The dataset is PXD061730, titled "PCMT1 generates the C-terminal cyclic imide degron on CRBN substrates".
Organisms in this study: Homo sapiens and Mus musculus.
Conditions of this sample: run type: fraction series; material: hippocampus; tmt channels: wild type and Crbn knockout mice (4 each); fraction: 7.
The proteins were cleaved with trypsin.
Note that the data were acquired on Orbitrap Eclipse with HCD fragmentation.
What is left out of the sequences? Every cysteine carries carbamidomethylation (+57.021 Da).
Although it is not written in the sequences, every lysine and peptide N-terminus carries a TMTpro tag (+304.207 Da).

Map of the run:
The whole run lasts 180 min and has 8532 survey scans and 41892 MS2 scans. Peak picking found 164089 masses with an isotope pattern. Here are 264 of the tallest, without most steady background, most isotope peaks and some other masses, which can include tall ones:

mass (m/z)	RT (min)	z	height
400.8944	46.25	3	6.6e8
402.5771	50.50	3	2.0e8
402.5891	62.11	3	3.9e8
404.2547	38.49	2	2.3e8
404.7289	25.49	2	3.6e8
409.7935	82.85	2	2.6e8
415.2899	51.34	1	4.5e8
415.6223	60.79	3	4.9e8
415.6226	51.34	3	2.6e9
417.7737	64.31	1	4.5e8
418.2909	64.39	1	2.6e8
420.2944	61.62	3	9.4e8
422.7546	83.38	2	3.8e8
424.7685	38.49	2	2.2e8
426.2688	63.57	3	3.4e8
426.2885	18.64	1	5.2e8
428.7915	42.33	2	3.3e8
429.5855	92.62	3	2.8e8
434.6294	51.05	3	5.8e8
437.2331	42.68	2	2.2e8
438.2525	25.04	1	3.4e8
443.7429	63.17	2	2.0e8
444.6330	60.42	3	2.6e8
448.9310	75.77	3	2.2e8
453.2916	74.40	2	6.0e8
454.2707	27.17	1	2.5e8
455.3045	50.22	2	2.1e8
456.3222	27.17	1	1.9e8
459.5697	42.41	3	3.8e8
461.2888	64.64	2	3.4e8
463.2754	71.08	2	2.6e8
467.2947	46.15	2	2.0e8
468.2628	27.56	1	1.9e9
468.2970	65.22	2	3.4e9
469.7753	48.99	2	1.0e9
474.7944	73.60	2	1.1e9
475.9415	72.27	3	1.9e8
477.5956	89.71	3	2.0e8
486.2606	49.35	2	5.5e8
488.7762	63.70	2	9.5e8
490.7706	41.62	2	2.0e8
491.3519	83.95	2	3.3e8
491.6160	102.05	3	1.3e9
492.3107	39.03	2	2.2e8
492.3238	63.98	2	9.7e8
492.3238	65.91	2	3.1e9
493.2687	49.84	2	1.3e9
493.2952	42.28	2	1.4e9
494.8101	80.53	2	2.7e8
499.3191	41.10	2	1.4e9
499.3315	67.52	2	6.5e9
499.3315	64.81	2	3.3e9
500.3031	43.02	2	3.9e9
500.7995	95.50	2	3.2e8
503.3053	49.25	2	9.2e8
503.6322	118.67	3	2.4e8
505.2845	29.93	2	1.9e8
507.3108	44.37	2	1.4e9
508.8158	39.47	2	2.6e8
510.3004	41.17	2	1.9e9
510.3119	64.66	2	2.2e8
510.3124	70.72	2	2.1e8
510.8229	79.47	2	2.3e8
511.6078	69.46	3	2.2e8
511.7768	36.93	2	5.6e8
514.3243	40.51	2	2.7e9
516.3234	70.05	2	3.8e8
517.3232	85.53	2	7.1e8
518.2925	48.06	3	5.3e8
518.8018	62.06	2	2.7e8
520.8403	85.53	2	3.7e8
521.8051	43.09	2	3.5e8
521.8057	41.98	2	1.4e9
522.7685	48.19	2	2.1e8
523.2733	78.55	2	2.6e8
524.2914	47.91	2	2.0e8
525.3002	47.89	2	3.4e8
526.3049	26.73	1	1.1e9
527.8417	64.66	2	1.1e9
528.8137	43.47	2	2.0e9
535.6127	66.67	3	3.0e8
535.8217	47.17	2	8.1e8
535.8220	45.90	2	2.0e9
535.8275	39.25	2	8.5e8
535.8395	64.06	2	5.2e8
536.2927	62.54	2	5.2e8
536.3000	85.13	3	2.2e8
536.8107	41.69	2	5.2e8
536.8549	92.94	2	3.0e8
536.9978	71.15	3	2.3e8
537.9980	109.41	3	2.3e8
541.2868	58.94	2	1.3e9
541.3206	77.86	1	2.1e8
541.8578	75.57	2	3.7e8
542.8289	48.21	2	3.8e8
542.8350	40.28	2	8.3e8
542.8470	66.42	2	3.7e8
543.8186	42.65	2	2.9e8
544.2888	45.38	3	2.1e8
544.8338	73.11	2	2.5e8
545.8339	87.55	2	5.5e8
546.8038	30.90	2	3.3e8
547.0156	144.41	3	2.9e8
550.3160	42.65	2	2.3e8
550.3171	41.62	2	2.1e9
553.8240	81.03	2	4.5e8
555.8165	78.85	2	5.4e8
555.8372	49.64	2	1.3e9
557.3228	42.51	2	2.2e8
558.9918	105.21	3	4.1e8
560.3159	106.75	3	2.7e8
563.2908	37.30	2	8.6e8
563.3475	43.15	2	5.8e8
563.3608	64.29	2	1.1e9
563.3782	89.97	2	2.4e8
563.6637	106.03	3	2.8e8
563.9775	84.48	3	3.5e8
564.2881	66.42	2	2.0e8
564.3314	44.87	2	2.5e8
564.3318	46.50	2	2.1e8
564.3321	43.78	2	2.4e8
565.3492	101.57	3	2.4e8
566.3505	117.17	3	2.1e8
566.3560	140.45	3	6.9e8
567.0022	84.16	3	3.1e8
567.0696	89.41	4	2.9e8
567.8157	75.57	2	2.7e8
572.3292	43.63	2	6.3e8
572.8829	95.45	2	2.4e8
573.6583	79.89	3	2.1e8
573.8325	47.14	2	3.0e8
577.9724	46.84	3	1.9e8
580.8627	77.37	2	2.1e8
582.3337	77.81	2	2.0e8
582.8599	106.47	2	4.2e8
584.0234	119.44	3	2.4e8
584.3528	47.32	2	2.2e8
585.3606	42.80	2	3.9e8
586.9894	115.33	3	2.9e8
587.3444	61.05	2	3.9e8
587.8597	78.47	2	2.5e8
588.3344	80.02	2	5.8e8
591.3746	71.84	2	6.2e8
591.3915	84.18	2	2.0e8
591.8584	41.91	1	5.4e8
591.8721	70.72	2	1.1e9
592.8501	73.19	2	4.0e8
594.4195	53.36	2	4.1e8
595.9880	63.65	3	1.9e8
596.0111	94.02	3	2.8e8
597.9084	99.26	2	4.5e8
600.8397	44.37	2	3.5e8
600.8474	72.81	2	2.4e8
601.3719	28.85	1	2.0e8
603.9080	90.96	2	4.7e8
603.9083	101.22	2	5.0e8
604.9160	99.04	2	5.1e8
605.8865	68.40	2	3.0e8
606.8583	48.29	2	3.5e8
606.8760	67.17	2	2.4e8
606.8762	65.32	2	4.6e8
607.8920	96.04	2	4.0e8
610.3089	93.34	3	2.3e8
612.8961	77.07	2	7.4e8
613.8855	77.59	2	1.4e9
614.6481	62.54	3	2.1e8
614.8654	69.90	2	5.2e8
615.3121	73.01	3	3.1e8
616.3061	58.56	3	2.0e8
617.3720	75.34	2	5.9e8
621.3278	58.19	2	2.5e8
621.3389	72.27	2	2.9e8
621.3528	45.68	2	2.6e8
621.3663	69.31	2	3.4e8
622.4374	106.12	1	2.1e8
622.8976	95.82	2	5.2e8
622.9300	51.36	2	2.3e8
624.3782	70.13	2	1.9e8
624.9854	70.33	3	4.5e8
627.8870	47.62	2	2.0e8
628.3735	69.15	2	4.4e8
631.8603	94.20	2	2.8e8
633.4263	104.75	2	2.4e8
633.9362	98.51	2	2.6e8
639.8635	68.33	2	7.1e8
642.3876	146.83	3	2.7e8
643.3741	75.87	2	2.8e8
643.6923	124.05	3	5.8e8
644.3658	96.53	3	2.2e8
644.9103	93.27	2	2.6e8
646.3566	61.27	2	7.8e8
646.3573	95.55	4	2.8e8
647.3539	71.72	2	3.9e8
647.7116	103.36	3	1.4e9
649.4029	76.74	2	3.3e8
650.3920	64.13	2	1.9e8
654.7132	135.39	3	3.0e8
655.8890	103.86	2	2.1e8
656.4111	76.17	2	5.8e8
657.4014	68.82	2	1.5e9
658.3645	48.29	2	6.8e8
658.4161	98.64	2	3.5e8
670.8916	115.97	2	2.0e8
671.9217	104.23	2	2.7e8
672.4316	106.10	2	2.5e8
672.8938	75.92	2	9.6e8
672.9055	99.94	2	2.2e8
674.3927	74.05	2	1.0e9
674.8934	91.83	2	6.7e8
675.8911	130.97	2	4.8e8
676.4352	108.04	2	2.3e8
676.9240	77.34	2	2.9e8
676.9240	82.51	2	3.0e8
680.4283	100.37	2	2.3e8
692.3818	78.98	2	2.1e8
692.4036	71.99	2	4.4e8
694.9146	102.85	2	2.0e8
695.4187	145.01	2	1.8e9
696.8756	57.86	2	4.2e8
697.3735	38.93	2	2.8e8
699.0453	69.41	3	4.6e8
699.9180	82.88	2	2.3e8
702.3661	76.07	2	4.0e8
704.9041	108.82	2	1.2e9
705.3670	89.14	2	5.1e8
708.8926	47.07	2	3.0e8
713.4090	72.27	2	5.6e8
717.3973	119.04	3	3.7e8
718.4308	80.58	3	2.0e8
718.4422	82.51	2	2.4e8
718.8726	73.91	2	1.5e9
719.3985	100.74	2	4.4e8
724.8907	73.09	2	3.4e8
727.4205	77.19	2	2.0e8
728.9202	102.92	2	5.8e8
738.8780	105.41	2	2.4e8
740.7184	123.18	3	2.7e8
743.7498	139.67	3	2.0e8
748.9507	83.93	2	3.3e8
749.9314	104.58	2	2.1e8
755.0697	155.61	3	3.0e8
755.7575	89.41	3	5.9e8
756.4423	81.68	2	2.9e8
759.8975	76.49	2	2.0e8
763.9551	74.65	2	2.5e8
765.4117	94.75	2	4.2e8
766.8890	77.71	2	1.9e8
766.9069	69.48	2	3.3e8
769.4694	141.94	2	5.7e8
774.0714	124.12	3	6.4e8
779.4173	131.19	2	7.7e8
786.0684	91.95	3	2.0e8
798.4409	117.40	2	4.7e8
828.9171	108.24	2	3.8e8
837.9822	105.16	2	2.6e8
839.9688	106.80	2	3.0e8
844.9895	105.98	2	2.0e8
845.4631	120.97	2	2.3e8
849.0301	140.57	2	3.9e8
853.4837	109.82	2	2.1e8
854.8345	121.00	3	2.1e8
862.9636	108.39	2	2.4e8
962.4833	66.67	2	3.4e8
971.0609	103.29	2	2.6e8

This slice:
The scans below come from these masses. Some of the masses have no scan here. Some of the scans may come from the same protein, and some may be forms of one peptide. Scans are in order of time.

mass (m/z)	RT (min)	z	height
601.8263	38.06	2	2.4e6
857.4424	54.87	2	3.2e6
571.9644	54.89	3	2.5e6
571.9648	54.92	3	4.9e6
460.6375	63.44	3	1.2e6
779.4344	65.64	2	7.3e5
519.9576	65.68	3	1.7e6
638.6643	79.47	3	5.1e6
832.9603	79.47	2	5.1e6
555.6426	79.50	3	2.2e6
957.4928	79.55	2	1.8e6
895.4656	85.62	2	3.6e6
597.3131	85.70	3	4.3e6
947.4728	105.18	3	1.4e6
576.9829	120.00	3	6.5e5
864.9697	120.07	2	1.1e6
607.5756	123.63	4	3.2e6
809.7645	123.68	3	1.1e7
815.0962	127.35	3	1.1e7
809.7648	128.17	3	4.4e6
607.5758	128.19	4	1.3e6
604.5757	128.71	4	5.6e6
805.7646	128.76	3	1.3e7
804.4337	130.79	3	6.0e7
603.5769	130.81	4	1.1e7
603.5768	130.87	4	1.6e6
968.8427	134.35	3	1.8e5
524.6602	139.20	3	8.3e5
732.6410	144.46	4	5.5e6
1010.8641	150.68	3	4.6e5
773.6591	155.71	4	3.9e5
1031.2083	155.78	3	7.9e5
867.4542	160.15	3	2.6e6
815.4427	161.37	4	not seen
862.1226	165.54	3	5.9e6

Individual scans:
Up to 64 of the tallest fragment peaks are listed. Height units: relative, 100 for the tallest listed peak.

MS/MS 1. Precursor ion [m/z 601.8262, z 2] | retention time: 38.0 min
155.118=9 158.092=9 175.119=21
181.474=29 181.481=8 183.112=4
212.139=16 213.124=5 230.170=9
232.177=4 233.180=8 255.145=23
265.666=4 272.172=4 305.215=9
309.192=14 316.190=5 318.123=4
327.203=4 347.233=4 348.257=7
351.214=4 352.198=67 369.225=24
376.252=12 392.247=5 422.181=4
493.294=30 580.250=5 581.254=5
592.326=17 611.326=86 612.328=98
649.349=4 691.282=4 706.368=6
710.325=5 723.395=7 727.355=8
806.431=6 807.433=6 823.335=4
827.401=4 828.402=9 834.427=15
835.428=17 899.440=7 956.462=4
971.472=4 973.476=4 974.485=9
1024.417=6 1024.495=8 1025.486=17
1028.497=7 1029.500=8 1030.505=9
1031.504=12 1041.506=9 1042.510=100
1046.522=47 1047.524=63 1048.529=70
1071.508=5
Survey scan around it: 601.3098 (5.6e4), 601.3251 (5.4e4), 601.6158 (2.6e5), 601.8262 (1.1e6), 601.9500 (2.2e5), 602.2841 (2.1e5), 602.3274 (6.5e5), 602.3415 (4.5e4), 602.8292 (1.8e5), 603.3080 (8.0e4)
Sequence: ATDGGQPPR
Chance of being right: 99%
Source protein: Protocadherin-9 (PCDH9, Q9HC56, Homo sapiens)
Marked peaks: y1-NH3 = 158.092, y1 = 175.119, y2-NH3 = 255.145, y2 = 272.172, cleaved tag = 305.215, a1 = 348.257, y3-H2O = 351.214, y3-NH3 = 352.198, y3 = 369.225, b1 = 376.252, b3 = 592.326, y6 = 611.326, b4 = 649.349, b5 = 706.368, a6 = 806.431, a6 iso1 = 807.433, y8 = 827.401, b6 = 834.427

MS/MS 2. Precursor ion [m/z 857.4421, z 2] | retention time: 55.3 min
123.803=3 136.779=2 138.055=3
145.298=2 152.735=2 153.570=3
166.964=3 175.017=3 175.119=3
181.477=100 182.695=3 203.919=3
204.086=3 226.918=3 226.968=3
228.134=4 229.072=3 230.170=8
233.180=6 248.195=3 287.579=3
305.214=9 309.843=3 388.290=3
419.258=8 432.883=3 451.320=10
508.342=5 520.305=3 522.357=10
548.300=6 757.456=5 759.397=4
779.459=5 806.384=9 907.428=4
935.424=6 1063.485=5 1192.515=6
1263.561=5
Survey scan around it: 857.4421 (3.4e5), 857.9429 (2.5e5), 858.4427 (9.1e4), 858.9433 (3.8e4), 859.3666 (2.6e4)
Sequence: NEEEEQEAK
Chance of being right: 99%
Source protein: Phosphatase and actin regulator 2 (PHACTR2, O75167, Homo sapiens)
Marked peaks: cleaved tag = 305.214, b1 = 419.258, y1 = 451.320, a2 = 520.305, y2 = 522.357, b2 = 548.300, y4 = 779.459, b4 = 806.384, a5 = 907.428, b5 = 935.424, b6 = 1063.485, b7 = 1192.515, b8 = 1263.561

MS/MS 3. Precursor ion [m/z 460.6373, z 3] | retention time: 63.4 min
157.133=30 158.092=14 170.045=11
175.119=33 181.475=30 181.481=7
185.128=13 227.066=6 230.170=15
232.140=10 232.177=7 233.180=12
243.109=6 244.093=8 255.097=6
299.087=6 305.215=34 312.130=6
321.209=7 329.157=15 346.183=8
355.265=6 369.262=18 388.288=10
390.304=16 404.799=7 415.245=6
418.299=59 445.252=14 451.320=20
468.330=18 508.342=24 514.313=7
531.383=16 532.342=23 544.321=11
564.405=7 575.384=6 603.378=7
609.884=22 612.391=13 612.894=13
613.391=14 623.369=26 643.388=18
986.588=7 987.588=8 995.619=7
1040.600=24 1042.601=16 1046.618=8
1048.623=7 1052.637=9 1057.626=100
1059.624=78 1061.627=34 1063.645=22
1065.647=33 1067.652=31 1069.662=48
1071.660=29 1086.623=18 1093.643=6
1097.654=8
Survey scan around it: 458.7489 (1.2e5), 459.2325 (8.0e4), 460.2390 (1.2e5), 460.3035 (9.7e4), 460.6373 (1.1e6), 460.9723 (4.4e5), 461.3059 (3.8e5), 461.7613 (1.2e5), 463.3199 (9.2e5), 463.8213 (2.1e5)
Sequence: KVVVNGR
Chance of being right: 90%
Source protein: RalBP1-associated Eps domain-containing protein 1 (Reps1, O54916)
Marked peaks: y1-NH3 = 158.092, y1 = 175.119, y2 = 232.140, cleaved tag = 305.215, y3-NH3 = 329.157, y3 = 346.183, b1²⁺ = 369.262, y4 = 445.252, b3²⁺ = 468.330, y5 = 544.321, y6 = 643.388

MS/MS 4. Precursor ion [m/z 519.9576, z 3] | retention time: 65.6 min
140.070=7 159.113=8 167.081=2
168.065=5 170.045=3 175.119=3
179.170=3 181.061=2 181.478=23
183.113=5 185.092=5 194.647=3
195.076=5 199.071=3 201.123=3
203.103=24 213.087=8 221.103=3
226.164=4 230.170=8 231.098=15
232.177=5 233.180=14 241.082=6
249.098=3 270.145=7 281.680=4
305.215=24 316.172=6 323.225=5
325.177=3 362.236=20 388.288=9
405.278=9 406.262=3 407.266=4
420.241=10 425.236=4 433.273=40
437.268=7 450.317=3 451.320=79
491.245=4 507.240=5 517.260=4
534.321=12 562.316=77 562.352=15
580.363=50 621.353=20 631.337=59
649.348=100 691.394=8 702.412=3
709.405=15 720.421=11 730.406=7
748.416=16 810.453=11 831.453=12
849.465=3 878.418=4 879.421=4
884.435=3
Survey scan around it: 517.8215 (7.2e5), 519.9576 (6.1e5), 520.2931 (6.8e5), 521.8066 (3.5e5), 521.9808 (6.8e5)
Sequence: GAESVTEEK
Chance of being right: 99%
Source protein: Signal transducer and activator of transcription 5B (Stat5b, P42232) (or a close relative)
Marked peaks: internal VT-H2O = 183.113, internal VT = 201.123, internal TE-CO = 203.103, internal TE-H2O = 213.087, y1²⁺ = 226.164, internal TE = 231.098, y2-H2O²⁺ = 281.680, cleaved tag = 305.215, b1 = 362.236, a2 = 405.278, b2 = 433.273, y1 = 451.320, a3 = 534.321, b3 = 562.316, y2-H2O = 562.352, y2 = 580.363, a4 = 621.353, b4-H2O = 631.337, b4 = 649.348, y3-H2O = 691.394, y3 = 709.405, a5 = 720.421, b5-H2O = 730.406, b5 = 748.416, y4 = 810.453, b6-H2O = 831.453, b6 = 849.465

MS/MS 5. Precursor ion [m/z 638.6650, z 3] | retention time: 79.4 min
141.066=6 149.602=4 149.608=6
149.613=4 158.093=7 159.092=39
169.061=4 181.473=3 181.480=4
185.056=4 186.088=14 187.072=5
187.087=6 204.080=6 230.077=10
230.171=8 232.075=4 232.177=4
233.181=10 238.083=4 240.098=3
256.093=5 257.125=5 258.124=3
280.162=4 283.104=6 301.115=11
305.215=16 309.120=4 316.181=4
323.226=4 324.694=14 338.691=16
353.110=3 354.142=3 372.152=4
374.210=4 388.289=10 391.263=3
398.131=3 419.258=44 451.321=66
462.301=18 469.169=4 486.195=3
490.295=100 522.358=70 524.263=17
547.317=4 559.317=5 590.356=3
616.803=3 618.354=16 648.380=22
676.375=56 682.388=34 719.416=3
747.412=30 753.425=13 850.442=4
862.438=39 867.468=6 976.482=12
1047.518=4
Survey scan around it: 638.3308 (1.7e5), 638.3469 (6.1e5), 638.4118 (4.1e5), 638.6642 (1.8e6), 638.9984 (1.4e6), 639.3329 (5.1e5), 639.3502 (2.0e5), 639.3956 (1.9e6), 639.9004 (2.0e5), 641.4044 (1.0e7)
Sequence: NAWADNANACAK
Chance of being right: 99%
Source protein: Phosphatidylinositol-3-phosphatase SAC1 (Sacm1l, Q9EP69)
Marked peaks: internal NA-CO = 158.093, Imm-W = 159.092, internal NA = 186.088, internal AD = 187.072, internal AC-CO = 204.080, internal DN = 230.077, internal AC = 232.075, internal ANA = 257.125, internal AW = 258.124, internal ADN = 301.115, cleaved tag = 305.215, internal ADNA = 372.152, a1 = 391.263, b1 = 419.258, y1 = 451.321, a2 = 462.301, b2 = 490.295, y2 = 522.358, a3 = 648.380, b3 = 676.375, y3 = 682.388, a4 = 719.416, b4 = 747.412, y4 = 753.425, y5-NH3 = 850.442, b5 = 862.438, y5 = 867.468, b6 = 976.482, b7 = 1047.518

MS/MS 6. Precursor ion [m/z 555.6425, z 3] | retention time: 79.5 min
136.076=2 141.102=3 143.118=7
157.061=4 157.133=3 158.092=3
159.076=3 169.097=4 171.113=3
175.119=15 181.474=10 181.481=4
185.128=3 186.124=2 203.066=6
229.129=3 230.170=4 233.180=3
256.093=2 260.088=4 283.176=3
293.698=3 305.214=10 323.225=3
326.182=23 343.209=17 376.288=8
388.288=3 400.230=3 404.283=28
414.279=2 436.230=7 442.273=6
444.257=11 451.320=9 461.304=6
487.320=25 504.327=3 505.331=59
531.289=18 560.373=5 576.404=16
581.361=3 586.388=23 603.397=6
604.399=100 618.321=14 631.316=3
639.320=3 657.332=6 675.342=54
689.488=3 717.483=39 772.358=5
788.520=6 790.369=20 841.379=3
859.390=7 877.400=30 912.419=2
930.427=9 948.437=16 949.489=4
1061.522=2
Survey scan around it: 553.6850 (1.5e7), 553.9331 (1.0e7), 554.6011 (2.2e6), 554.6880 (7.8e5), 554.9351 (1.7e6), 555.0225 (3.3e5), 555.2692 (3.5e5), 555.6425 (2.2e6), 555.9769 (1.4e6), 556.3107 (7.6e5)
Sequence: VTVLASDGSSTPAR
Chance of being right: 99%
Source protein: Protocadherin-9 (PCDH9, Q9HC56, Homo sapiens)
Marked peaks: internal PA-CO = 141.102, internal LA-CO = 157.133, y1-NH3 = 158.092, internal AS = 159.076, internal PA = 169.097, y1 = 175.119, internal LA = 185.128, internal SD = 203.066, y2-NH3 = 229.129, internal SDG = 260.088, cleaved tag = 305.214, y3-NH3 = 326.182, y3 = 343.209, a1 = 376.288, b1 = 404.283, y4 = 444.257, b2-H2O = 487.320, b2 = 505.331, y5 = 531.289, a3 = 576.404, b3-H2O = 586.388, b3 = 604.399, y6 = 618.321, y7-H2O = 657.332, y7 = 675.342, a4 = 689.488, b4 = 717.483, y8-H2O = 772.358, b5 = 788.520, y8 = 790.369, y9-H2O = 859.390, y9 = 877.400, y10-H2O = 930.427, y10 = 948.437, y11 = 1061.522

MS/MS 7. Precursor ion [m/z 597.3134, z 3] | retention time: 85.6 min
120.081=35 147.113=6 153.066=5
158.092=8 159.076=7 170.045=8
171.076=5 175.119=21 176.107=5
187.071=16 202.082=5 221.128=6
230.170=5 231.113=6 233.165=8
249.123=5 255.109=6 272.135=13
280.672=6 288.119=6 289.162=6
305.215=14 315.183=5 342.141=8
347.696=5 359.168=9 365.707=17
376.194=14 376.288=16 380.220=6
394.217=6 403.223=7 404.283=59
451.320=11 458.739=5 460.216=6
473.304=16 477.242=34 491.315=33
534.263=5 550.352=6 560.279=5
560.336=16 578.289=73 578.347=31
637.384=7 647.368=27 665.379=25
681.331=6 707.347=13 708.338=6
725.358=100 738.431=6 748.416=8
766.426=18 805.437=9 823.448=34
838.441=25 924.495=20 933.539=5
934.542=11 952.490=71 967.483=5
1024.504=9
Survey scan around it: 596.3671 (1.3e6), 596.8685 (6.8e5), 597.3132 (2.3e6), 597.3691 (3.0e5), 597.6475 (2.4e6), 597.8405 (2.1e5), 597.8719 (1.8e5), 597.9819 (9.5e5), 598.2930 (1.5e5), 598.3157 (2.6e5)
Sequence: VSSSTGEIFTTSNR
Chance of being right: 99%
Source protein: Protocadherin-9 (PCDH9, Q9HC56, Homo sapiens)
Marked peaks: Imm-F = 120.081, y1-NH3 = 158.092, internal TG = 159.076, y1 = 175.119, internal GE = 187.071, internal SN = 202.082, internal FT-CO = 221.128, internal FT-H2O = 231.113, internal FT = 249.123, y2-NH3 = 272.135, internal TGE = 288.119, y2 = 289.162, cleaved tag = 305.215, y3-NH3 = 359.168, y3 = 376.194, a1 = 376.288, b1 = 404.283, y4-NH3 = 460.216, b2-H2O = 473.304, y4 = 477.242, b2 = 491.315, a3 = 550.352, y5-H2O = 560.279, b3-H2O = 560.336, y5 = 578.289, b3 = 578.347, a4 = 637.384, b4-H2O = 647.368, b4 = 665.379, y6-H2O = 707.347, y6-NH3 = 708.338, y6 = 725.358, a5 = 738.431, b5-H2O = 748.416, b5 = 766.426, b6-H2O = 805.437, b6 = 823.448, y7 = 838.441, a7 = 924.495, b7 = 952.490, y8 = 967.483, y9 = 1024.504

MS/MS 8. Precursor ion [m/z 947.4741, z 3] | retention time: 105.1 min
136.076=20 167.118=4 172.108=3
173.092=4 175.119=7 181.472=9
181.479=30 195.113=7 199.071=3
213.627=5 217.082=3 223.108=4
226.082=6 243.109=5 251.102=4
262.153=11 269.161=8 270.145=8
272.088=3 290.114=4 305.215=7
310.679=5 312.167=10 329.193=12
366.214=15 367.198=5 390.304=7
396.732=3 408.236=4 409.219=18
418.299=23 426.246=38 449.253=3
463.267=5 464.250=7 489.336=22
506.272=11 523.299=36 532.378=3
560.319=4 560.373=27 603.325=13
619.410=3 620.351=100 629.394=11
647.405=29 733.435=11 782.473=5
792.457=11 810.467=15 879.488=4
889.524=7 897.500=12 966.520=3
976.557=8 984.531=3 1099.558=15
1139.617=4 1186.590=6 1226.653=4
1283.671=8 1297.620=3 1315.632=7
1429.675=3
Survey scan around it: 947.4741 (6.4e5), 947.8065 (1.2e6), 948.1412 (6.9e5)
Sequence: LAASYSSDSENQGSYSGVIPPPPGR
Chance of being right: 99%
Source protein: RalBP1-associated Eps domain-containing protein 1 (Reps1, O54916)
Marked peaks: Imm-Y = 136.076, internal PP-CO = 167.118, y1 = 175.119, internal PP = 195.113, internal SE-H2O = 199.071, y4²⁺ = 213.627, internal SE = 217.082, internal SY-CO = 223.108, internal NQ = 243.109, internal SY = 251.102, y5²⁺ = 262.153, cleaved tag = 305.215, y6²⁺ = 310.679, y3-NH3 = 312.167, y3 = 329.193, a1 = 390.304, y4-H2O = 408.236, y4-NH3 = 409.219, b1 = 418.299, y4 = 426.246, b2 = 489.336, y5-NH3 = 506.272, y5 = 523.299, a3 = 532.378, b3 = 560.373, y6-NH3 = 603.325, a4 = 619.410, y6 = 620.351, b4-H2O = 629.394, b4 = 647.405, y7 = 733.435, a5 = 782.473, b5-H2O = 792.457, b5 = 810.467, b6-H2O = 879.488, y9 = 889.524, b6 = 897.500, b7-H2O = 966.520, y10 = 976.557, b7 = 984.531, b8 = 1099.558, y11 = 1139.617, b9 = 1186.590, y12 = 1226.653, y13 = 1283.671, b10-H2O = 1297.620, b10 = 1315.632, b11 = 1429.675

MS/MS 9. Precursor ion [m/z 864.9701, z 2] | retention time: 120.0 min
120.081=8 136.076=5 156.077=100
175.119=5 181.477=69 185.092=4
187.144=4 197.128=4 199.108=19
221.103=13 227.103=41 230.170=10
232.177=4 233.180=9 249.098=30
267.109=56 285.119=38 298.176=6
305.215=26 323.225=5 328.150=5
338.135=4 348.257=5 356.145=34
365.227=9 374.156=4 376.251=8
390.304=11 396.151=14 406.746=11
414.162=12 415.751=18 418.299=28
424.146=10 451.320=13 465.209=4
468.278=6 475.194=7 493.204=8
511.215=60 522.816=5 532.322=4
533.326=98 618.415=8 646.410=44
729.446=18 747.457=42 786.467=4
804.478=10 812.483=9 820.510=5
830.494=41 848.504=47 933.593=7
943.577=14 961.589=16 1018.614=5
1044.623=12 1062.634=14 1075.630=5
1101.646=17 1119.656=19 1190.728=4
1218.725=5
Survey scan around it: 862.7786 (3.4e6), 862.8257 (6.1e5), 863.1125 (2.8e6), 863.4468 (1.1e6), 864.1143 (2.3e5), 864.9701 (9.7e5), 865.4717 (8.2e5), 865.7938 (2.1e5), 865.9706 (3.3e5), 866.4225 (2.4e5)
Sequence: LDITTLTGVPEEH
Chance of being right: 99%
Source protein: NADH dehydrogenase [ubiquinone] iron-sulfur protein 4, mitochondrial (Ndufs4, Q9CXZ1)
Marked peaks: y1 = 156.077, internal VP = 197.128, internal PE-CO = 199.108, internal PE = 227.103, y2-H2O = 267.109, y2 = 285.119, cleaved tag = 305.215, internal PEE-H2O = 338.135, internal PEE = 356.145, a1 = 390.304, y3-H2O = 396.151, y3 = 414.162, b1 = 418.299, y4-H2O = 493.204, y4 = 511.215, b2 = 533.326, a3 = 618.415, b3 = 646.410, b4-H2O = 729.446, b4 = 747.457, a5 = 820.510, b5-H2O = 830.494, b5 = 848.504, a6 = 933.593, b6-H2O = 943.577, b6 = 961.589, b7-H2O = 1044.623, b7 = 1062.634, b8-H2O = 1101.646, b8 = 1119.656, a9 = 1190.728, b9 = 1218.725

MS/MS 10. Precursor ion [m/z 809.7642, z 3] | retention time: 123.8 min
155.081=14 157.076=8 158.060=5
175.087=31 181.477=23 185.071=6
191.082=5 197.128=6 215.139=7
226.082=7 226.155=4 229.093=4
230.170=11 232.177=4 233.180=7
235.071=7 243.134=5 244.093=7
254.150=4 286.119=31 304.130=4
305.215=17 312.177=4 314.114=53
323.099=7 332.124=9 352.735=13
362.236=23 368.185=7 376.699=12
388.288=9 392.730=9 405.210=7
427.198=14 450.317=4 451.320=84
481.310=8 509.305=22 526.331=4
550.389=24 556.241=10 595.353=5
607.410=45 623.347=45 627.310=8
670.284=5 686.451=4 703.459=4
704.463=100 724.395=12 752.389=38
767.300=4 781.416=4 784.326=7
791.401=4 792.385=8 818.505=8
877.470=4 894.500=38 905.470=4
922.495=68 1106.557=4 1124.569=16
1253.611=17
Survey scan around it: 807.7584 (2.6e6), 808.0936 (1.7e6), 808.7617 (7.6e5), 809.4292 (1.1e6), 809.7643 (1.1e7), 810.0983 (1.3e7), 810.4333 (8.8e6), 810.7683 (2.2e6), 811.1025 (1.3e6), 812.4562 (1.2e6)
Sequence: GFNEGLW(ox)EIENNPGVK
Chance of being right: 90%
Source protein: Hepatoma-derived growth factor-related protein 3 (Hdgfl3, Q9JMG7)
Marked peaks: internal PG = 155.081, internal EI-CO = 215.139, internal NE-H2O = 226.082, internal NN = 229.093, internal EI = 243.134, internal NE = 244.093, internal PGV = 254.150, internal W(ox)E-CO = 304.130, cleaved tag = 305.215, internal W(ox)E-H2O = 314.114, internal W(ox)E = 332.124, y4²⁺ = 352.735, b1 = 362.236, y1 = 451.320, a2 = 481.310, b2 = 509.305, y2 = 550.389, a3 = 595.353, y3 = 607.410, b3 = 623.347, y4-H2O = 686.451, y4 = 704.463, a4 = 724.395, b4 = 752.389, b5-H2O = 791.401, b5-NH3 = 792.385, y5 = 818.505, a6 = 894.500, b6-NH3 = 905.470, b6 = 922.495, b7-H2O = 1106.557, b7 = 1124.569, b8 = 1253.611

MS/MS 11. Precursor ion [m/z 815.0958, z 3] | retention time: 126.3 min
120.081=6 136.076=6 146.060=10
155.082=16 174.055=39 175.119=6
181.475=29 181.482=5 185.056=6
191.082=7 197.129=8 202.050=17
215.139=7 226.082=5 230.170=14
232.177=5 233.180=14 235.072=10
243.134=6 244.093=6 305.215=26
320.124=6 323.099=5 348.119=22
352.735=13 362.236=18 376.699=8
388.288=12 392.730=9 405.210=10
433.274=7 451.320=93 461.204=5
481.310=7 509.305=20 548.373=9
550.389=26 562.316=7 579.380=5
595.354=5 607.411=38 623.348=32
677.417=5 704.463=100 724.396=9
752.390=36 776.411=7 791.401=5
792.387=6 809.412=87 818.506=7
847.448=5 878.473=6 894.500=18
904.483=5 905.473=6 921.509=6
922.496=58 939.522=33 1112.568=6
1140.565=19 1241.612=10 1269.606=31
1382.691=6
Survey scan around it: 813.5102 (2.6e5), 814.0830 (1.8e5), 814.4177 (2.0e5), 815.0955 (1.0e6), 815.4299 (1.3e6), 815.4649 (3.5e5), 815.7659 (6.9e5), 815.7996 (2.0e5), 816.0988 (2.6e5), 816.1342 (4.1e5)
Against scan 10, the neutral mass is about 15.99 Da heavier. The peaks in common include that scan's b4, b6, y1, y2, y3, y4, y4²⁺ and y5. Shifted by that mass: that scan's b7 to 1140.565, b8 to 1269.606.
Sequence: GFNEGLW(diox)EIENNPGVK
Chance of being right: 90%
Source protein: Hepatoma-derived growth factor-related protein 3 (Hdgfl3, Q9JMG7)
Marked peaks: Imm-F = 120.081, internal PG = 155.082, internal EI-CO = 215.139, internal NE-H2O = 226.082, internal EI = 243.134, internal NE = 244.093, cleaved tag = 305.215, internal W(diox)E-CO = 320.124, internal W(diox)E = 348.119, y4²⁺ = 352.735, b1 = 362.236, y1 = 451.320, internal LW(diox)E = 461.204, a2 = 481.310, b2 = 509.305, y2 = 550.389, a3 = 595.354, y3 = 607.411, b3 = 623.348, y4 = 704.463, a4 = 724.396, b4 = 752.390, b5-H2O = 791.401, b5-NH3 = 792.387, b5 = 809.412, y5 = 818.506, a6 = 894.500, b6-H2O = 904.483, b6-NH3 = 905.473, b6 = 922.496, a7 = 1112.568, b7 = 1140.565, a8 = 1241.612, b8 = 1269.606, b9 = 1382.691

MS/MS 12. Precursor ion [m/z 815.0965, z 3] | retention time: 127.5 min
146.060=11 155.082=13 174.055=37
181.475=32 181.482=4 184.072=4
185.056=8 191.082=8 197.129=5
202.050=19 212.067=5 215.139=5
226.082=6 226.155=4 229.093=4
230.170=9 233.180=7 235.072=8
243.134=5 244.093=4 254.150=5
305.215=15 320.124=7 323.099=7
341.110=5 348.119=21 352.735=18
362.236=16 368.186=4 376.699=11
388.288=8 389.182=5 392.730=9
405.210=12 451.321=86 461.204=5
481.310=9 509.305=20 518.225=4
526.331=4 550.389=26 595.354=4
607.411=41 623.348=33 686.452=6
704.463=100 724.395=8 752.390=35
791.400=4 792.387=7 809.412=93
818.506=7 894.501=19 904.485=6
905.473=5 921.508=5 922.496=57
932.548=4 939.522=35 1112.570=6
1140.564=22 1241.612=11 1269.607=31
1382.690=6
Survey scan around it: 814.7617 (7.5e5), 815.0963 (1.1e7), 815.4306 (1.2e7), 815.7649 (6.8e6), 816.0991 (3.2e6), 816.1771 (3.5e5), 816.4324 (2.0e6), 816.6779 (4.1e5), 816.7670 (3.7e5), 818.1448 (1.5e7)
The same precursor as scan 11. Shared peaks include scan 11's b8, b9, y1, y2, y3, y4, y4²⁺ and y5.
Sequence: GFNEGLW(diox)EIENNPGVK
Chance of being right: 90%
Source protein: Hepatoma-derived growth factor-related protein 3 (Hdgfl3, Q9JMG7)
Marked peaks: internal PG = 155.082, internal EI-CO = 215.139, internal NE-H2O = 226.082, internal NN = 229.093, internal EI = 243.134, internal NE = 244.093, internal PGV = 254.150, cleaved tag = 305.215, internal W(diox)E-CO = 320.124, internal W(diox)E = 348.119, y4²⁺ = 352.735, b1 = 362.236, internal GLW(diox) = 389.182, y1 = 451.321, internal LW(diox)E = 461.204, a2 = 481.310, b2 = 509.305, internal EGLW(diox) = 518.225, y2 = 550.389, a3 = 595.354, y3 = 607.411, b3 = 623.348, y4-H2O = 686.452, y4 = 704.463, a4 = 724.395, b4 = 752.390, b5-H2O = 791.400, b5-NH3 = 792.387, b5 = 809.412, y5 = 818.506, a6 = 894.501, b6-H2O = 904.485, b6-NH3 = 905.473, b6 = 922.496, y6 = 932.548, a7 = 1112.570, b7 = 1140.564, a8 = 1241.612, b8 = 1269.607, b9 = 1382.690

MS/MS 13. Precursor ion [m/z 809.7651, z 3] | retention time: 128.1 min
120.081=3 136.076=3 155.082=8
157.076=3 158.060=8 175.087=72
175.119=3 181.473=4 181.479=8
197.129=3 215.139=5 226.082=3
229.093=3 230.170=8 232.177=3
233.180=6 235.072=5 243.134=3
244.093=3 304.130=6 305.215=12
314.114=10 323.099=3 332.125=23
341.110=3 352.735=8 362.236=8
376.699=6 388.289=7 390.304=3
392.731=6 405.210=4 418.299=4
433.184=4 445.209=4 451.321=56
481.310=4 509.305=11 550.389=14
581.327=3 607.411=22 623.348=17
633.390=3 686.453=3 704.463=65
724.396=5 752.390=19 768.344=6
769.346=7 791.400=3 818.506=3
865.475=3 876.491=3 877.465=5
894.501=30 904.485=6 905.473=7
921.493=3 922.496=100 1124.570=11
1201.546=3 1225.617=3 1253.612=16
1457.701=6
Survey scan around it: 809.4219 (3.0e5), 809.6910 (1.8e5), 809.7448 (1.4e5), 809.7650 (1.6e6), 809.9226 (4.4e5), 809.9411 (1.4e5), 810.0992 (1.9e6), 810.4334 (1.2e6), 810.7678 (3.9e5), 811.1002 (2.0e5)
The same precursor as scan 10, but 4 min later. Recurring here: that scan's b7, b8, y1, y2, y3, y4, y4²⁺ and y5.
Sequence: GFNEGLW(ox)EIENNPGVK
Chance of being right: 90%
Source protein: Hepatoma-derived growth factor-related protein 3 (Hdgfl3, Q9JMG7)
Marked peaks: Imm-F = 120.081, internal PG = 155.082, internal EI-CO = 215.139, internal NE-H2O = 226.082, internal NN = 229.093, internal EI = 243.134, internal NE = 244.093, internal W(ox)E-CO = 304.130, cleaved tag = 305.215, internal W(ox)E-H2O = 314.114, internal W(ox)E = 332.125, y4²⁺ = 352.735, b1 = 362.236, internal LW(ox)E = 445.209, y1 = 451.321, a2 = 481.310, b2 = 509.305, y2 = 550.389, y3 = 607.411, b3 = 623.348, y4-H2O = 686.453, y4 = 704.463, a4 = 724.396, b4 = 752.390, b5-H2O = 791.400, y5 = 818.506, a6 = 894.501, b6-H2O = 904.485, b6-NH3 = 905.473, b6 = 922.496, b7 = 1124.570, a8 = 1225.617, b8 = 1253.612

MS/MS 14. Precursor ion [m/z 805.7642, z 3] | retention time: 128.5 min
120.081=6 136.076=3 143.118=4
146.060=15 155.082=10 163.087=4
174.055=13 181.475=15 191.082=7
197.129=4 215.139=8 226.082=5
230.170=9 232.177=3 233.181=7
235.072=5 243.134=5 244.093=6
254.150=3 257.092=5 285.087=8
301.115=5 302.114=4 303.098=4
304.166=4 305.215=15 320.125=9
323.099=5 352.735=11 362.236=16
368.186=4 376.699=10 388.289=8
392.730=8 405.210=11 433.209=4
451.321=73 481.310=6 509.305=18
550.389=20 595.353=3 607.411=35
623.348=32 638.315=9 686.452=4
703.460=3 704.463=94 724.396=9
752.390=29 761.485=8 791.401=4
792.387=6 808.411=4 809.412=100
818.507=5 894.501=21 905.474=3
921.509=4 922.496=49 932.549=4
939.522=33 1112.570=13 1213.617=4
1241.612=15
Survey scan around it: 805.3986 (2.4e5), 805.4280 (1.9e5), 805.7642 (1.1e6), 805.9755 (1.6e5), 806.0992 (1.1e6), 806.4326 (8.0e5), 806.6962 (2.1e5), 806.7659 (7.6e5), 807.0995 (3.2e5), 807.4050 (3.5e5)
Relative to scan 10, the neutral mass is about 12.00 Da lighter. Recurring here: scan 10's b4, b6, y1, y2, y3, y4, y4²⁺ and y5. Moved by the same mass: that scan's b7 to 1112.570, b8 to 1241.612.
Sequence: GFNEGLW(kyn)EIENNPGVK
Chance of being right: 90%
Source protein: Hepatoma-derived growth factor-related protein 3 (Hdgfl3, Q9JMG7)
Marked peaks: Imm-F = 120.081, internal PG = 155.082, internal EI-CO = 215.139, internal NE-H2O = 226.082, internal EI = 243.134, internal NE = 244.093, internal PGV = 254.150, internal NEG = 301.115, internal W(kyn)E-H2O = 302.114, internal LW(kyn) = 304.166, cleaved tag = 305.215, internal W(kyn)E = 320.125, y4²⁺ = 352.735, b1 = 362.236, internal LW(kyn)E = 433.209, y1 = 451.321, a2 = 481.310, b2 = 509.305, y2 = 550.389, a3 = 595.353, y3 = 607.411, b3 = 623.348, y4-H2O = 686.452, y4 = 704.463, a4 = 724.396, b4 = 752.390, b5-H2O = 791.401, b5-NH3 = 792.387, b5 = 809.412, y5 = 818.507, a6 = 894.501, b6-NH3 = 905.474, b6 = 922.496, y6 = 932.549, b7 = 1112.570, a8 = 1213.617, b8 = 1241.612

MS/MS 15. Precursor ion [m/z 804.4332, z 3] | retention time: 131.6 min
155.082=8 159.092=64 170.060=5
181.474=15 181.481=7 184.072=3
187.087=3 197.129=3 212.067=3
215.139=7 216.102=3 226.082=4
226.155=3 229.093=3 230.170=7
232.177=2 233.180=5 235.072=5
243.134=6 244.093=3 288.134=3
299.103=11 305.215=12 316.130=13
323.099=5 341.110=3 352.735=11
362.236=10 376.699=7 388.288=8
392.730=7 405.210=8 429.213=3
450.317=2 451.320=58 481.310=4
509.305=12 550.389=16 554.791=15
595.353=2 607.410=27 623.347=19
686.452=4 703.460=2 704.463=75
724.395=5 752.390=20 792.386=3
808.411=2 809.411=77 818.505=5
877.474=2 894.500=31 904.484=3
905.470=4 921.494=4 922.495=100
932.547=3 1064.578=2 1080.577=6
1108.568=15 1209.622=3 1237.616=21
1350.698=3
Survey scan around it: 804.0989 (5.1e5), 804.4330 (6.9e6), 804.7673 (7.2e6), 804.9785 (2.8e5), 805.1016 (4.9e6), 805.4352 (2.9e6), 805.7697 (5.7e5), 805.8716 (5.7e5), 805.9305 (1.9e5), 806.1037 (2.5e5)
Relative to scan 14, the neutral mass is about 3.99 Da lighter. The peaks in common include that scan's b6, y1, y2, y3, y4, y4²⁺, y5 and y6. Moved by the same mass: that scan's b7 to 1108.568, b8 to 1237.616.
Sequence: GFNEGLWEIENNPGVK
Chance of being right: 99%
Source protein: Hepatoma-derived growth factor-related protein 3 (Hdgfl3, Q9JMG7)
Marked peaks: internal PG = 155.082, Imm-W = 159.092, internal EI-CO = 215.139, internal NE-H2O = 226.082, internal NN = 229.093, internal EI = 243.134, internal NE = 244.093, internal WE-CO = 288.134, cleaved tag = 305.215, internal WE = 316.130, y4²⁺ = 352.735, b1 = 362.236, internal LWE = 429.213, y1 = 451.320, a2 = 481.310, b2 = 509.305, y2 = 550.389, a3 = 595.353, y3 = 607.410, b3 = 623.347, y4-H2O = 686.452, y4 = 704.463, a4 = 724.395, b4 = 752.390, b5-NH3 = 792.386, b5 = 809.411, y5 = 818.505, a6 = 894.500, b6-H2O = 904.484, b6-NH3 = 905.470, b6 = 922.495, y6 = 932.547, a7 = 1080.577, b7 = 1108.568, a8 = 1209.622, b8 = 1237.616, b9 = 1350.698

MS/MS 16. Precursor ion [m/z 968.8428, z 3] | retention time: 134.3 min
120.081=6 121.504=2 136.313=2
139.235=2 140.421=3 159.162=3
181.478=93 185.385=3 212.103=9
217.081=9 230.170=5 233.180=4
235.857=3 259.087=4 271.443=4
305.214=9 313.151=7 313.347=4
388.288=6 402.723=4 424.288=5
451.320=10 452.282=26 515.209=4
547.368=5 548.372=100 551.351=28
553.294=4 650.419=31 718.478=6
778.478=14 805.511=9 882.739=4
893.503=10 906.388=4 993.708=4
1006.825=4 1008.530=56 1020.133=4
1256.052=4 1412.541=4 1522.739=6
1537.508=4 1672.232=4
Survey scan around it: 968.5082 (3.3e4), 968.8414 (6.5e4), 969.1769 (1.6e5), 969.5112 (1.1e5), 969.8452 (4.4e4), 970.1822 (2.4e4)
Sequence: FVVQDDPNTSDFTDTISGIPK
Chance of being right: 99%
Source protein: Semaphorin-6D (Sema6d, Q76KF0)
Marked peaks: Imm-F = 120.081, internal PN = 212.103, internal TD = 217.081, cleaved tag = 305.214, internal PNT = 313.151, a1 = 424.288, y1 = 451.320, b1 = 452.282, internal PNTSD = 515.209, y2 = 548.372, b2 = 551.351, b3 = 650.419, y4 = 718.478, b4 = 778.478, y5 = 805.511, b5 = 893.503, b6 = 1008.530, b11 = 1522.739

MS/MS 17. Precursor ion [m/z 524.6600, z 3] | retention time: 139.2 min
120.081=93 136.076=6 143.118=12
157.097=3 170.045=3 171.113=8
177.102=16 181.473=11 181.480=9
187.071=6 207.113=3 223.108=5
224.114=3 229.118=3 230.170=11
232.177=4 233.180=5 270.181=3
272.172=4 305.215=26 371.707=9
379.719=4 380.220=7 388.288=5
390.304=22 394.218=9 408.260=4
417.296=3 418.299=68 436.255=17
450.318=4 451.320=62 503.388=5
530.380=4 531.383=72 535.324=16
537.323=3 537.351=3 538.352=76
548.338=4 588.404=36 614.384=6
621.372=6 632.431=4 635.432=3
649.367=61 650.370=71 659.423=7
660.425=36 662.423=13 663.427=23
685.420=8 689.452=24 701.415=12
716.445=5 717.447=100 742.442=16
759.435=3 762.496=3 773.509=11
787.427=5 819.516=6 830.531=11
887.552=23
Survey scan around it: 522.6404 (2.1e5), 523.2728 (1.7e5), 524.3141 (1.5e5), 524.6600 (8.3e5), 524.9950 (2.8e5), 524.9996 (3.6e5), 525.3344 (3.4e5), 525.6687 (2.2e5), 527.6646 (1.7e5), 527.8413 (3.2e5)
Sequence: LLGELGFSK
Chance of being right: 99%
Source protein: Ribonucleoside-diphosphate reductase subunit M2 B (Rrm2b, Q6PEE3)
Marked peaks: Imm-F = 120.081, internal LG-CO = 143.118, internal LG = 171.113, internal GE = 187.071, cleaved tag = 305.215, a1 = 390.304, b1 = 418.299, y1 = 451.320, a2 = 503.388, b2 = 531.383, y2 = 538.352, b3 = 588.404, y3 = 685.420, a4 = 689.452, b4 = 717.447, y4 = 742.442, b5 = 830.531, b6 = 887.552

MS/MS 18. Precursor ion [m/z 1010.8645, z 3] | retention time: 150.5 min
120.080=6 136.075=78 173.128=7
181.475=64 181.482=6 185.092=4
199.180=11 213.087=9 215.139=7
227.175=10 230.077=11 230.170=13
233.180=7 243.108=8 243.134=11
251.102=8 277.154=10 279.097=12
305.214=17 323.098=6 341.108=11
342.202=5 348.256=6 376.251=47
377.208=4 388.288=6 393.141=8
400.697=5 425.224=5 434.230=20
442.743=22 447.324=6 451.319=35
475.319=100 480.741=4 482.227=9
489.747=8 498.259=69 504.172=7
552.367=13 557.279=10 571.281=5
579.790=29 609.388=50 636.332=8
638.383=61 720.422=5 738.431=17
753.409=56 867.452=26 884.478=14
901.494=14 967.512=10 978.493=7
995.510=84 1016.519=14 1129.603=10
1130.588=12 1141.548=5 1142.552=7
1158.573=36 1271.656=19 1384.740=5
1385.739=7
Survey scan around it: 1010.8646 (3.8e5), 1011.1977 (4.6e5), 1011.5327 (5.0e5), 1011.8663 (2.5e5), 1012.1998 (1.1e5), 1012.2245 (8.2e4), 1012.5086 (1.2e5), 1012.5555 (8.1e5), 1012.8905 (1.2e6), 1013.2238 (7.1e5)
Sequence: AVYDNQYLLETSSLLDYEGTK
Chance of being right: 99%
Source protein: Protocadherin-9 (PCDH9, Q9HC56, Homo sapiens)
Marked peaks: Imm-Y = 136.075, internal LL-CO = 199.180, internal LE-CO = 215.139, internal LL = 227.175, internal DN = 230.077, internal NQ = 243.108, internal LE = 243.134, internal YD-CO = 251.102, internal YL = 277.154, internal YD = 279.097, cleaved tag = 305.214, internal LLD = 342.202, a1 = 348.256, b1 = 376.251, internal YDN = 393.141, a2 = 447.324, y1 = 451.319, b2 = 475.319, y2 = 552.367, y3 = 609.388, b3 = 638.383, y4-H2O = 720.422, y4 = 738.431, b4 = 753.409, b5 = 867.452, y5 = 901.494, a6 = 967.512, b6 = 995.510, y6 = 1016.519, y7 = 1129.603, y17-H2O²⁺ = 1130.588, b7-NH3 = 1141.548, b7-NH3 iso1 = 1142.552, b7 = 1158.573, b8 = 1271.656, b9 = 1384.740, b9 iso1 = 1385.739

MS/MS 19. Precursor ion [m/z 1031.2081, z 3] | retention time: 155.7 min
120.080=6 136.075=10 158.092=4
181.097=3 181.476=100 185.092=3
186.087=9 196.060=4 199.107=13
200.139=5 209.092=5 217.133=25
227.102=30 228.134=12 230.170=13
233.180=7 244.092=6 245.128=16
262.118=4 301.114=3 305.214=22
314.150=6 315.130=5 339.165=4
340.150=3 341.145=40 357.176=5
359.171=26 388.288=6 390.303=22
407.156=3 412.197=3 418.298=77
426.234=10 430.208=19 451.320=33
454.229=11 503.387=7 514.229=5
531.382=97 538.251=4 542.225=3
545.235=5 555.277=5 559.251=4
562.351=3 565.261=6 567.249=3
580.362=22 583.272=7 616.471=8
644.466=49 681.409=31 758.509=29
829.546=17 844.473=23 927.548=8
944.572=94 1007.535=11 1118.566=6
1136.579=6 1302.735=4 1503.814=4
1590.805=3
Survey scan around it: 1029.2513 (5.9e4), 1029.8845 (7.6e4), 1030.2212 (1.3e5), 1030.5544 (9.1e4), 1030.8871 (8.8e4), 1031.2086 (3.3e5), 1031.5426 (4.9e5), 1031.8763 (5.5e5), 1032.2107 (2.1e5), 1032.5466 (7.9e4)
Sequence: LLINADPFNAEPENLEYYTEK
Chance of being right: 99%
Source protein: Diacylglycerol kinase delta (Dgkd, E9PUQ8)
Marked peaks: Imm-F = 120.080, Imm-Y = 136.075, internal NA-CO = 158.092, internal NA = 186.087, internal EP-CO = 199.107, internal IN-CO = 200.139, internal EP-H2O = 209.092, internal PF-CO = 217.133, internal EP = 227.102, internal IN = 228.134, internal EN = 244.092, internal PF = 245.128, internal FN = 262.118, internal NAD = 301.114, cleaved tag = 305.214, internal NAE = 315.130, internal ENL-H2O = 339.165, internal PEN = 341.145, internal ENL = 357.176, internal PFN = 359.171, a1 = 390.303, b1 = 418.298, internal PFNA = 430.208, y1 = 451.320, internal PENL = 454.229, a2 = 503.387, b2 = 531.382, internal PFNAE = 559.251, y2-H2O = 562.351, y2 = 580.362, internal PENLE = 583.272, a3 = 616.471, b3 = 644.466, y3 = 681.409, b4 = 758.509, b5 = 829.546, y4 = 844.473, b6-NH3 = 927.548, b6 = 944.572, y5 = 1007.535, y6-H2O = 1118.566, y6 = 1136.579, b9 = 1302.735

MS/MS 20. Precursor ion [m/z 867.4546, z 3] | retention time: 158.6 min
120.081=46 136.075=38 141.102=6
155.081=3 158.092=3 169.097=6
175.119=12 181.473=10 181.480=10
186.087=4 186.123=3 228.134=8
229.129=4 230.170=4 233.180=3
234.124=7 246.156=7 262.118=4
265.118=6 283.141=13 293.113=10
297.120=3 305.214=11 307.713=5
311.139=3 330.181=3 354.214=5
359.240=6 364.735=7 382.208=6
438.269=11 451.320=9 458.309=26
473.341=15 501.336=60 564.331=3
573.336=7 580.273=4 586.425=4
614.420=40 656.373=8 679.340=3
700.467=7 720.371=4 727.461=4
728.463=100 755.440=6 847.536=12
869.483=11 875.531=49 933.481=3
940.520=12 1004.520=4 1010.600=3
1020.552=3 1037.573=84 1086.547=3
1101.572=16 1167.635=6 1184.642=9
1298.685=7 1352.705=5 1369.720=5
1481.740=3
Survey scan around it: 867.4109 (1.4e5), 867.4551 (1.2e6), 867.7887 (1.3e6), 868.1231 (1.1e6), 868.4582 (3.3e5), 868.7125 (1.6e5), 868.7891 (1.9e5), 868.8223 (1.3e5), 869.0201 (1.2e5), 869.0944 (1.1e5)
Sequence: PVLNFYEANFPANVM(ox)DVIAR
Chance of being right: 99%
Source protein: Probable ATP-dependent RNA helicase DDX5 (Ddx5, Q61656)
Marked peaks: Imm-F = 120.081, Imm-Y = 136.075, internal PA-CO = 141.102, y1-NH3 = 158.092, internal PA = 169.097, y1 = 175.119, internal AN = 186.087, internal LN = 228.134, y2-NH3 = 229.129, internal NF-CO = 234.124, y2 = 246.156, internal NF = 262.118, internal YE-CO = 265.118, internal PAN = 283.141, internal YE = 293.113, cleaved tag = 305.214, internal FY = 311.139, y3 = 359.240, internal PANV = 382.208, y4 = 458.309, a2 = 473.341, b2 = 501.336, y5 = 573.336, a3 = 586.425, b3 = 614.420, y6-CH4SO = 656.373, a4 = 700.467, y6 = 720.371, b4 = 728.463, y7-CH4SO = 755.440, a5 = 847.536, y8-CH4SO = 869.483, b5 = 875.531, y8 = 933.481, y9-CH4SO = 940.520, y9 = 1004.520, y10-CH4SO = 1037.573, y10 = 1101.572, b7 = 1167.635, y11-CH4SO = 1184.642, y12-CH4SO = 1298.685, b9 = 1352.705, y13-CH4SO = 1369.720

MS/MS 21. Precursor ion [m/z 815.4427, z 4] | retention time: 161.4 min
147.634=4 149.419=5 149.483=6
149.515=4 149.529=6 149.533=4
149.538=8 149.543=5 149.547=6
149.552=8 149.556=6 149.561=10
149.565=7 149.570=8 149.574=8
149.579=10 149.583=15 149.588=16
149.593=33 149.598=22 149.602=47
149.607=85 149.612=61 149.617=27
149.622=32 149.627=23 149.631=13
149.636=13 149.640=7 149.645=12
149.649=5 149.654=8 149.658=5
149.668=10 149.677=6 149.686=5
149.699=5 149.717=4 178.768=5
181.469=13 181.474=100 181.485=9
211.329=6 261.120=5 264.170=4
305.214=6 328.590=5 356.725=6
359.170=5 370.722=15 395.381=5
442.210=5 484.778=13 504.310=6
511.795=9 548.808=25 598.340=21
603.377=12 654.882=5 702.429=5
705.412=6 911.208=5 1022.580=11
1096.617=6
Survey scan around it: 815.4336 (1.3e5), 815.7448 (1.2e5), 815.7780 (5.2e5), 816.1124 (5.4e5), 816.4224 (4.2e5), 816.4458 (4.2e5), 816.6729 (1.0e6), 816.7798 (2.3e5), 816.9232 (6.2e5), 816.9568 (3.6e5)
Sequence: no confident match

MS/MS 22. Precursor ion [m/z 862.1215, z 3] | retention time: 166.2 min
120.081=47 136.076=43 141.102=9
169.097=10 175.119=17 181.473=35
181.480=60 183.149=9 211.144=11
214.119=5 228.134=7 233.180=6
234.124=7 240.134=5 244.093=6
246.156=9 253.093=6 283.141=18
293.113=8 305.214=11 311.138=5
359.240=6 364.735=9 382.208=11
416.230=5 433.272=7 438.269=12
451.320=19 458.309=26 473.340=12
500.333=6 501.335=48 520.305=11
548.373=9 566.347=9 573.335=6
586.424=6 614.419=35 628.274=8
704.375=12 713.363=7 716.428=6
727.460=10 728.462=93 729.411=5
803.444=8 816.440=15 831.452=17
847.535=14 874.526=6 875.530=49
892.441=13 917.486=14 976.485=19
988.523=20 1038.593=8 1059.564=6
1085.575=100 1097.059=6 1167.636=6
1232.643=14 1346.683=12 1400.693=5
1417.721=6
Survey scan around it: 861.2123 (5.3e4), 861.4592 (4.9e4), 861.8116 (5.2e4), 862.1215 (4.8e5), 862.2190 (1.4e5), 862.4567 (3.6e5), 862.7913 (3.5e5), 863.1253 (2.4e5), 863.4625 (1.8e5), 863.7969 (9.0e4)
Relative to scan 20, this peptide measures about 16.00 Da lighter. The peaks in common include that scan's b4, b5, b7, y1, y2, y3, y4 and y5. Moved by the same mass: that scan's y6 to 704.375, y8 to 917.486, y9 to 988.523, y10 to 1085.575.
Sequence: PVLNFYEANFPANVMDVIAR
Chance of being right: 99%
Source protein: Probable ATP-dependent RNA helicase DDX5 (Ddx5, Q61656)
Marked peaks: Imm-F = 120.081, Imm-Y = 136.076, internal PA-CO = 141.102, internal PA = 169.097, y1 = 175.119, internal NV = 214.119, internal LN = 228.134, y2 = 246.156, internal PAN = 283.141, internal YE = 293.113, cleaved tag = 305.214, internal FY = 311.138, y3 = 359.240, internal PANV = 382.208, y4 = 458.309, a2 = 473.340, b2 = 501.335, y5 = 573.335, a3 = 586.424, b3 = 614.419, internal PANVMD = 628.274, y6 = 704.375, b4 = 728.462, y7 = 803.444, a5 = 847.535, b5 = 875.530, y8 = 917.486, y9 = 988.523, b6 = 1038.593, y10 = 1085.575, b7 = 1167.636, y11 = 1232.643, y12 = 1346.683, y13-NH3 = 1400.693, y13 = 1417.721

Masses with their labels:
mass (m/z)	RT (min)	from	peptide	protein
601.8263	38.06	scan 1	ATDGGQPPR	PCDH9
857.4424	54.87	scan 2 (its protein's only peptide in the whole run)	NEEEEQEAK	PHACTR2 (rests on one peptide)
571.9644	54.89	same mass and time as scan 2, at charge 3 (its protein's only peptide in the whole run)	NEEEEQEAK	PHACTR2 (rests on one peptide)
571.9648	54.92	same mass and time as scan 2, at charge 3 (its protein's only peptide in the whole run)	NEEEEQEAK	PHACTR2 (rests on one peptide)
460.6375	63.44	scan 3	KVVVNGR	Reps1
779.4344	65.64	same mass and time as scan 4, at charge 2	GAESVTEEK	Stat5b (or a close relative)
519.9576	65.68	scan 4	GAESVTEEK	Stat5b (or a close relative)
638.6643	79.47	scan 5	NAWADNANACAK	Sacm1l
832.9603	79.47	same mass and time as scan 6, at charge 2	VTVLASDGSSTPAR	PCDH9
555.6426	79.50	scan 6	VTVLASDGSSTPAR	PCDH9
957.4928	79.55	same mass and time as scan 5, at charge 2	NAWADNANACAK	Sacm1l
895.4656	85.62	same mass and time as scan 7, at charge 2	VSSSTGEIFTTSNR	PCDH9
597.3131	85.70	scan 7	VSSSTGEIFTTSNR	PCDH9
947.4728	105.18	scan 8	LAASYSSDSENQGSYSGVIPPPPGR	Reps1
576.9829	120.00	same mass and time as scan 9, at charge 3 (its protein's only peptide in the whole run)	LDITTLTGVPEEH	Ndufs4 (rests on one peptide)
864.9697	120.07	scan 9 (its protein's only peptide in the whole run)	LDITTLTGVPEEH	Ndufs4 (rests on one peptide)
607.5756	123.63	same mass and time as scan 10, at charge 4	GFNEGLW(ox)EIENNPGVK	Hdgfl3
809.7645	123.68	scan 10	GFNEGLW(ox)EIENNPGVK	Hdgfl3
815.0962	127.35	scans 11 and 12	GFNEGLW(diox)EIENNPGVK	Hdgfl3
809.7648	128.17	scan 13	GFNEGLW(ox)EIENNPGVK	Hdgfl3
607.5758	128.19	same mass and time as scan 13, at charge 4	GFNEGLW(ox)EIENNPGVK	Hdgfl3
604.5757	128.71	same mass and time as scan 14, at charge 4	GFNEGLW(kyn)EIENNPGVK	Hdgfl3
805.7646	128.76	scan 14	GFNEGLW(kyn)EIENNPGVK	Hdgfl3
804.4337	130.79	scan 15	GFNEGLWEIENNPGVK	Hdgfl3
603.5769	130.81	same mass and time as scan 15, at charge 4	GFNEGLWEIENNPGVK	Hdgfl3
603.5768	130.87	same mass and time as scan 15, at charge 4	GFNEGLWEIENNPGVK	Hdgfl3
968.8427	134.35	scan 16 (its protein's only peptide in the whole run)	FVVQDDPNTSDFTDTISGIPK	Sema6d (rests on one peptide)
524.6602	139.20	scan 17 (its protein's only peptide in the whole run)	LLGELGFSK	Rrm2b (rests on one peptide)
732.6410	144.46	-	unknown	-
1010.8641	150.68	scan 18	AVYDNQYLLETSSLLDYEGTK	PCDH9
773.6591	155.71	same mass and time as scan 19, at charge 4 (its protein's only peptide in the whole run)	LLINADPFNAEPENLEYYTEK	Dgkd (rests on one peptide)
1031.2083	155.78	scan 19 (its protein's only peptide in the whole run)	LLINADPFNAEPENLEYYTEK	Dgkd (rests on one peptide)
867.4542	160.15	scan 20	PVLNFYEANFPANVM(ox)DVIAR	Ddx5
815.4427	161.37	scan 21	unknown	-
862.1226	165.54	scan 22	PVLNFYEANFPANVMDVIAR	Ddx5

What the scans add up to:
- Scans 1, 6, 7 and 18: 4 peptides of Protocadherin-9 (PCDH9, Q9HC56, Homo sapiens). These scans cover residues 78-91, 328-341, 413-433 and 647-655 of its 1237 residues.
- Scans 3 and 8: 2 peptides of RalBP1-associated Eps domain-containing protein 1 (Reps1, O54916). These scans cover residues 28-34 and 112-136 of its 795 residues.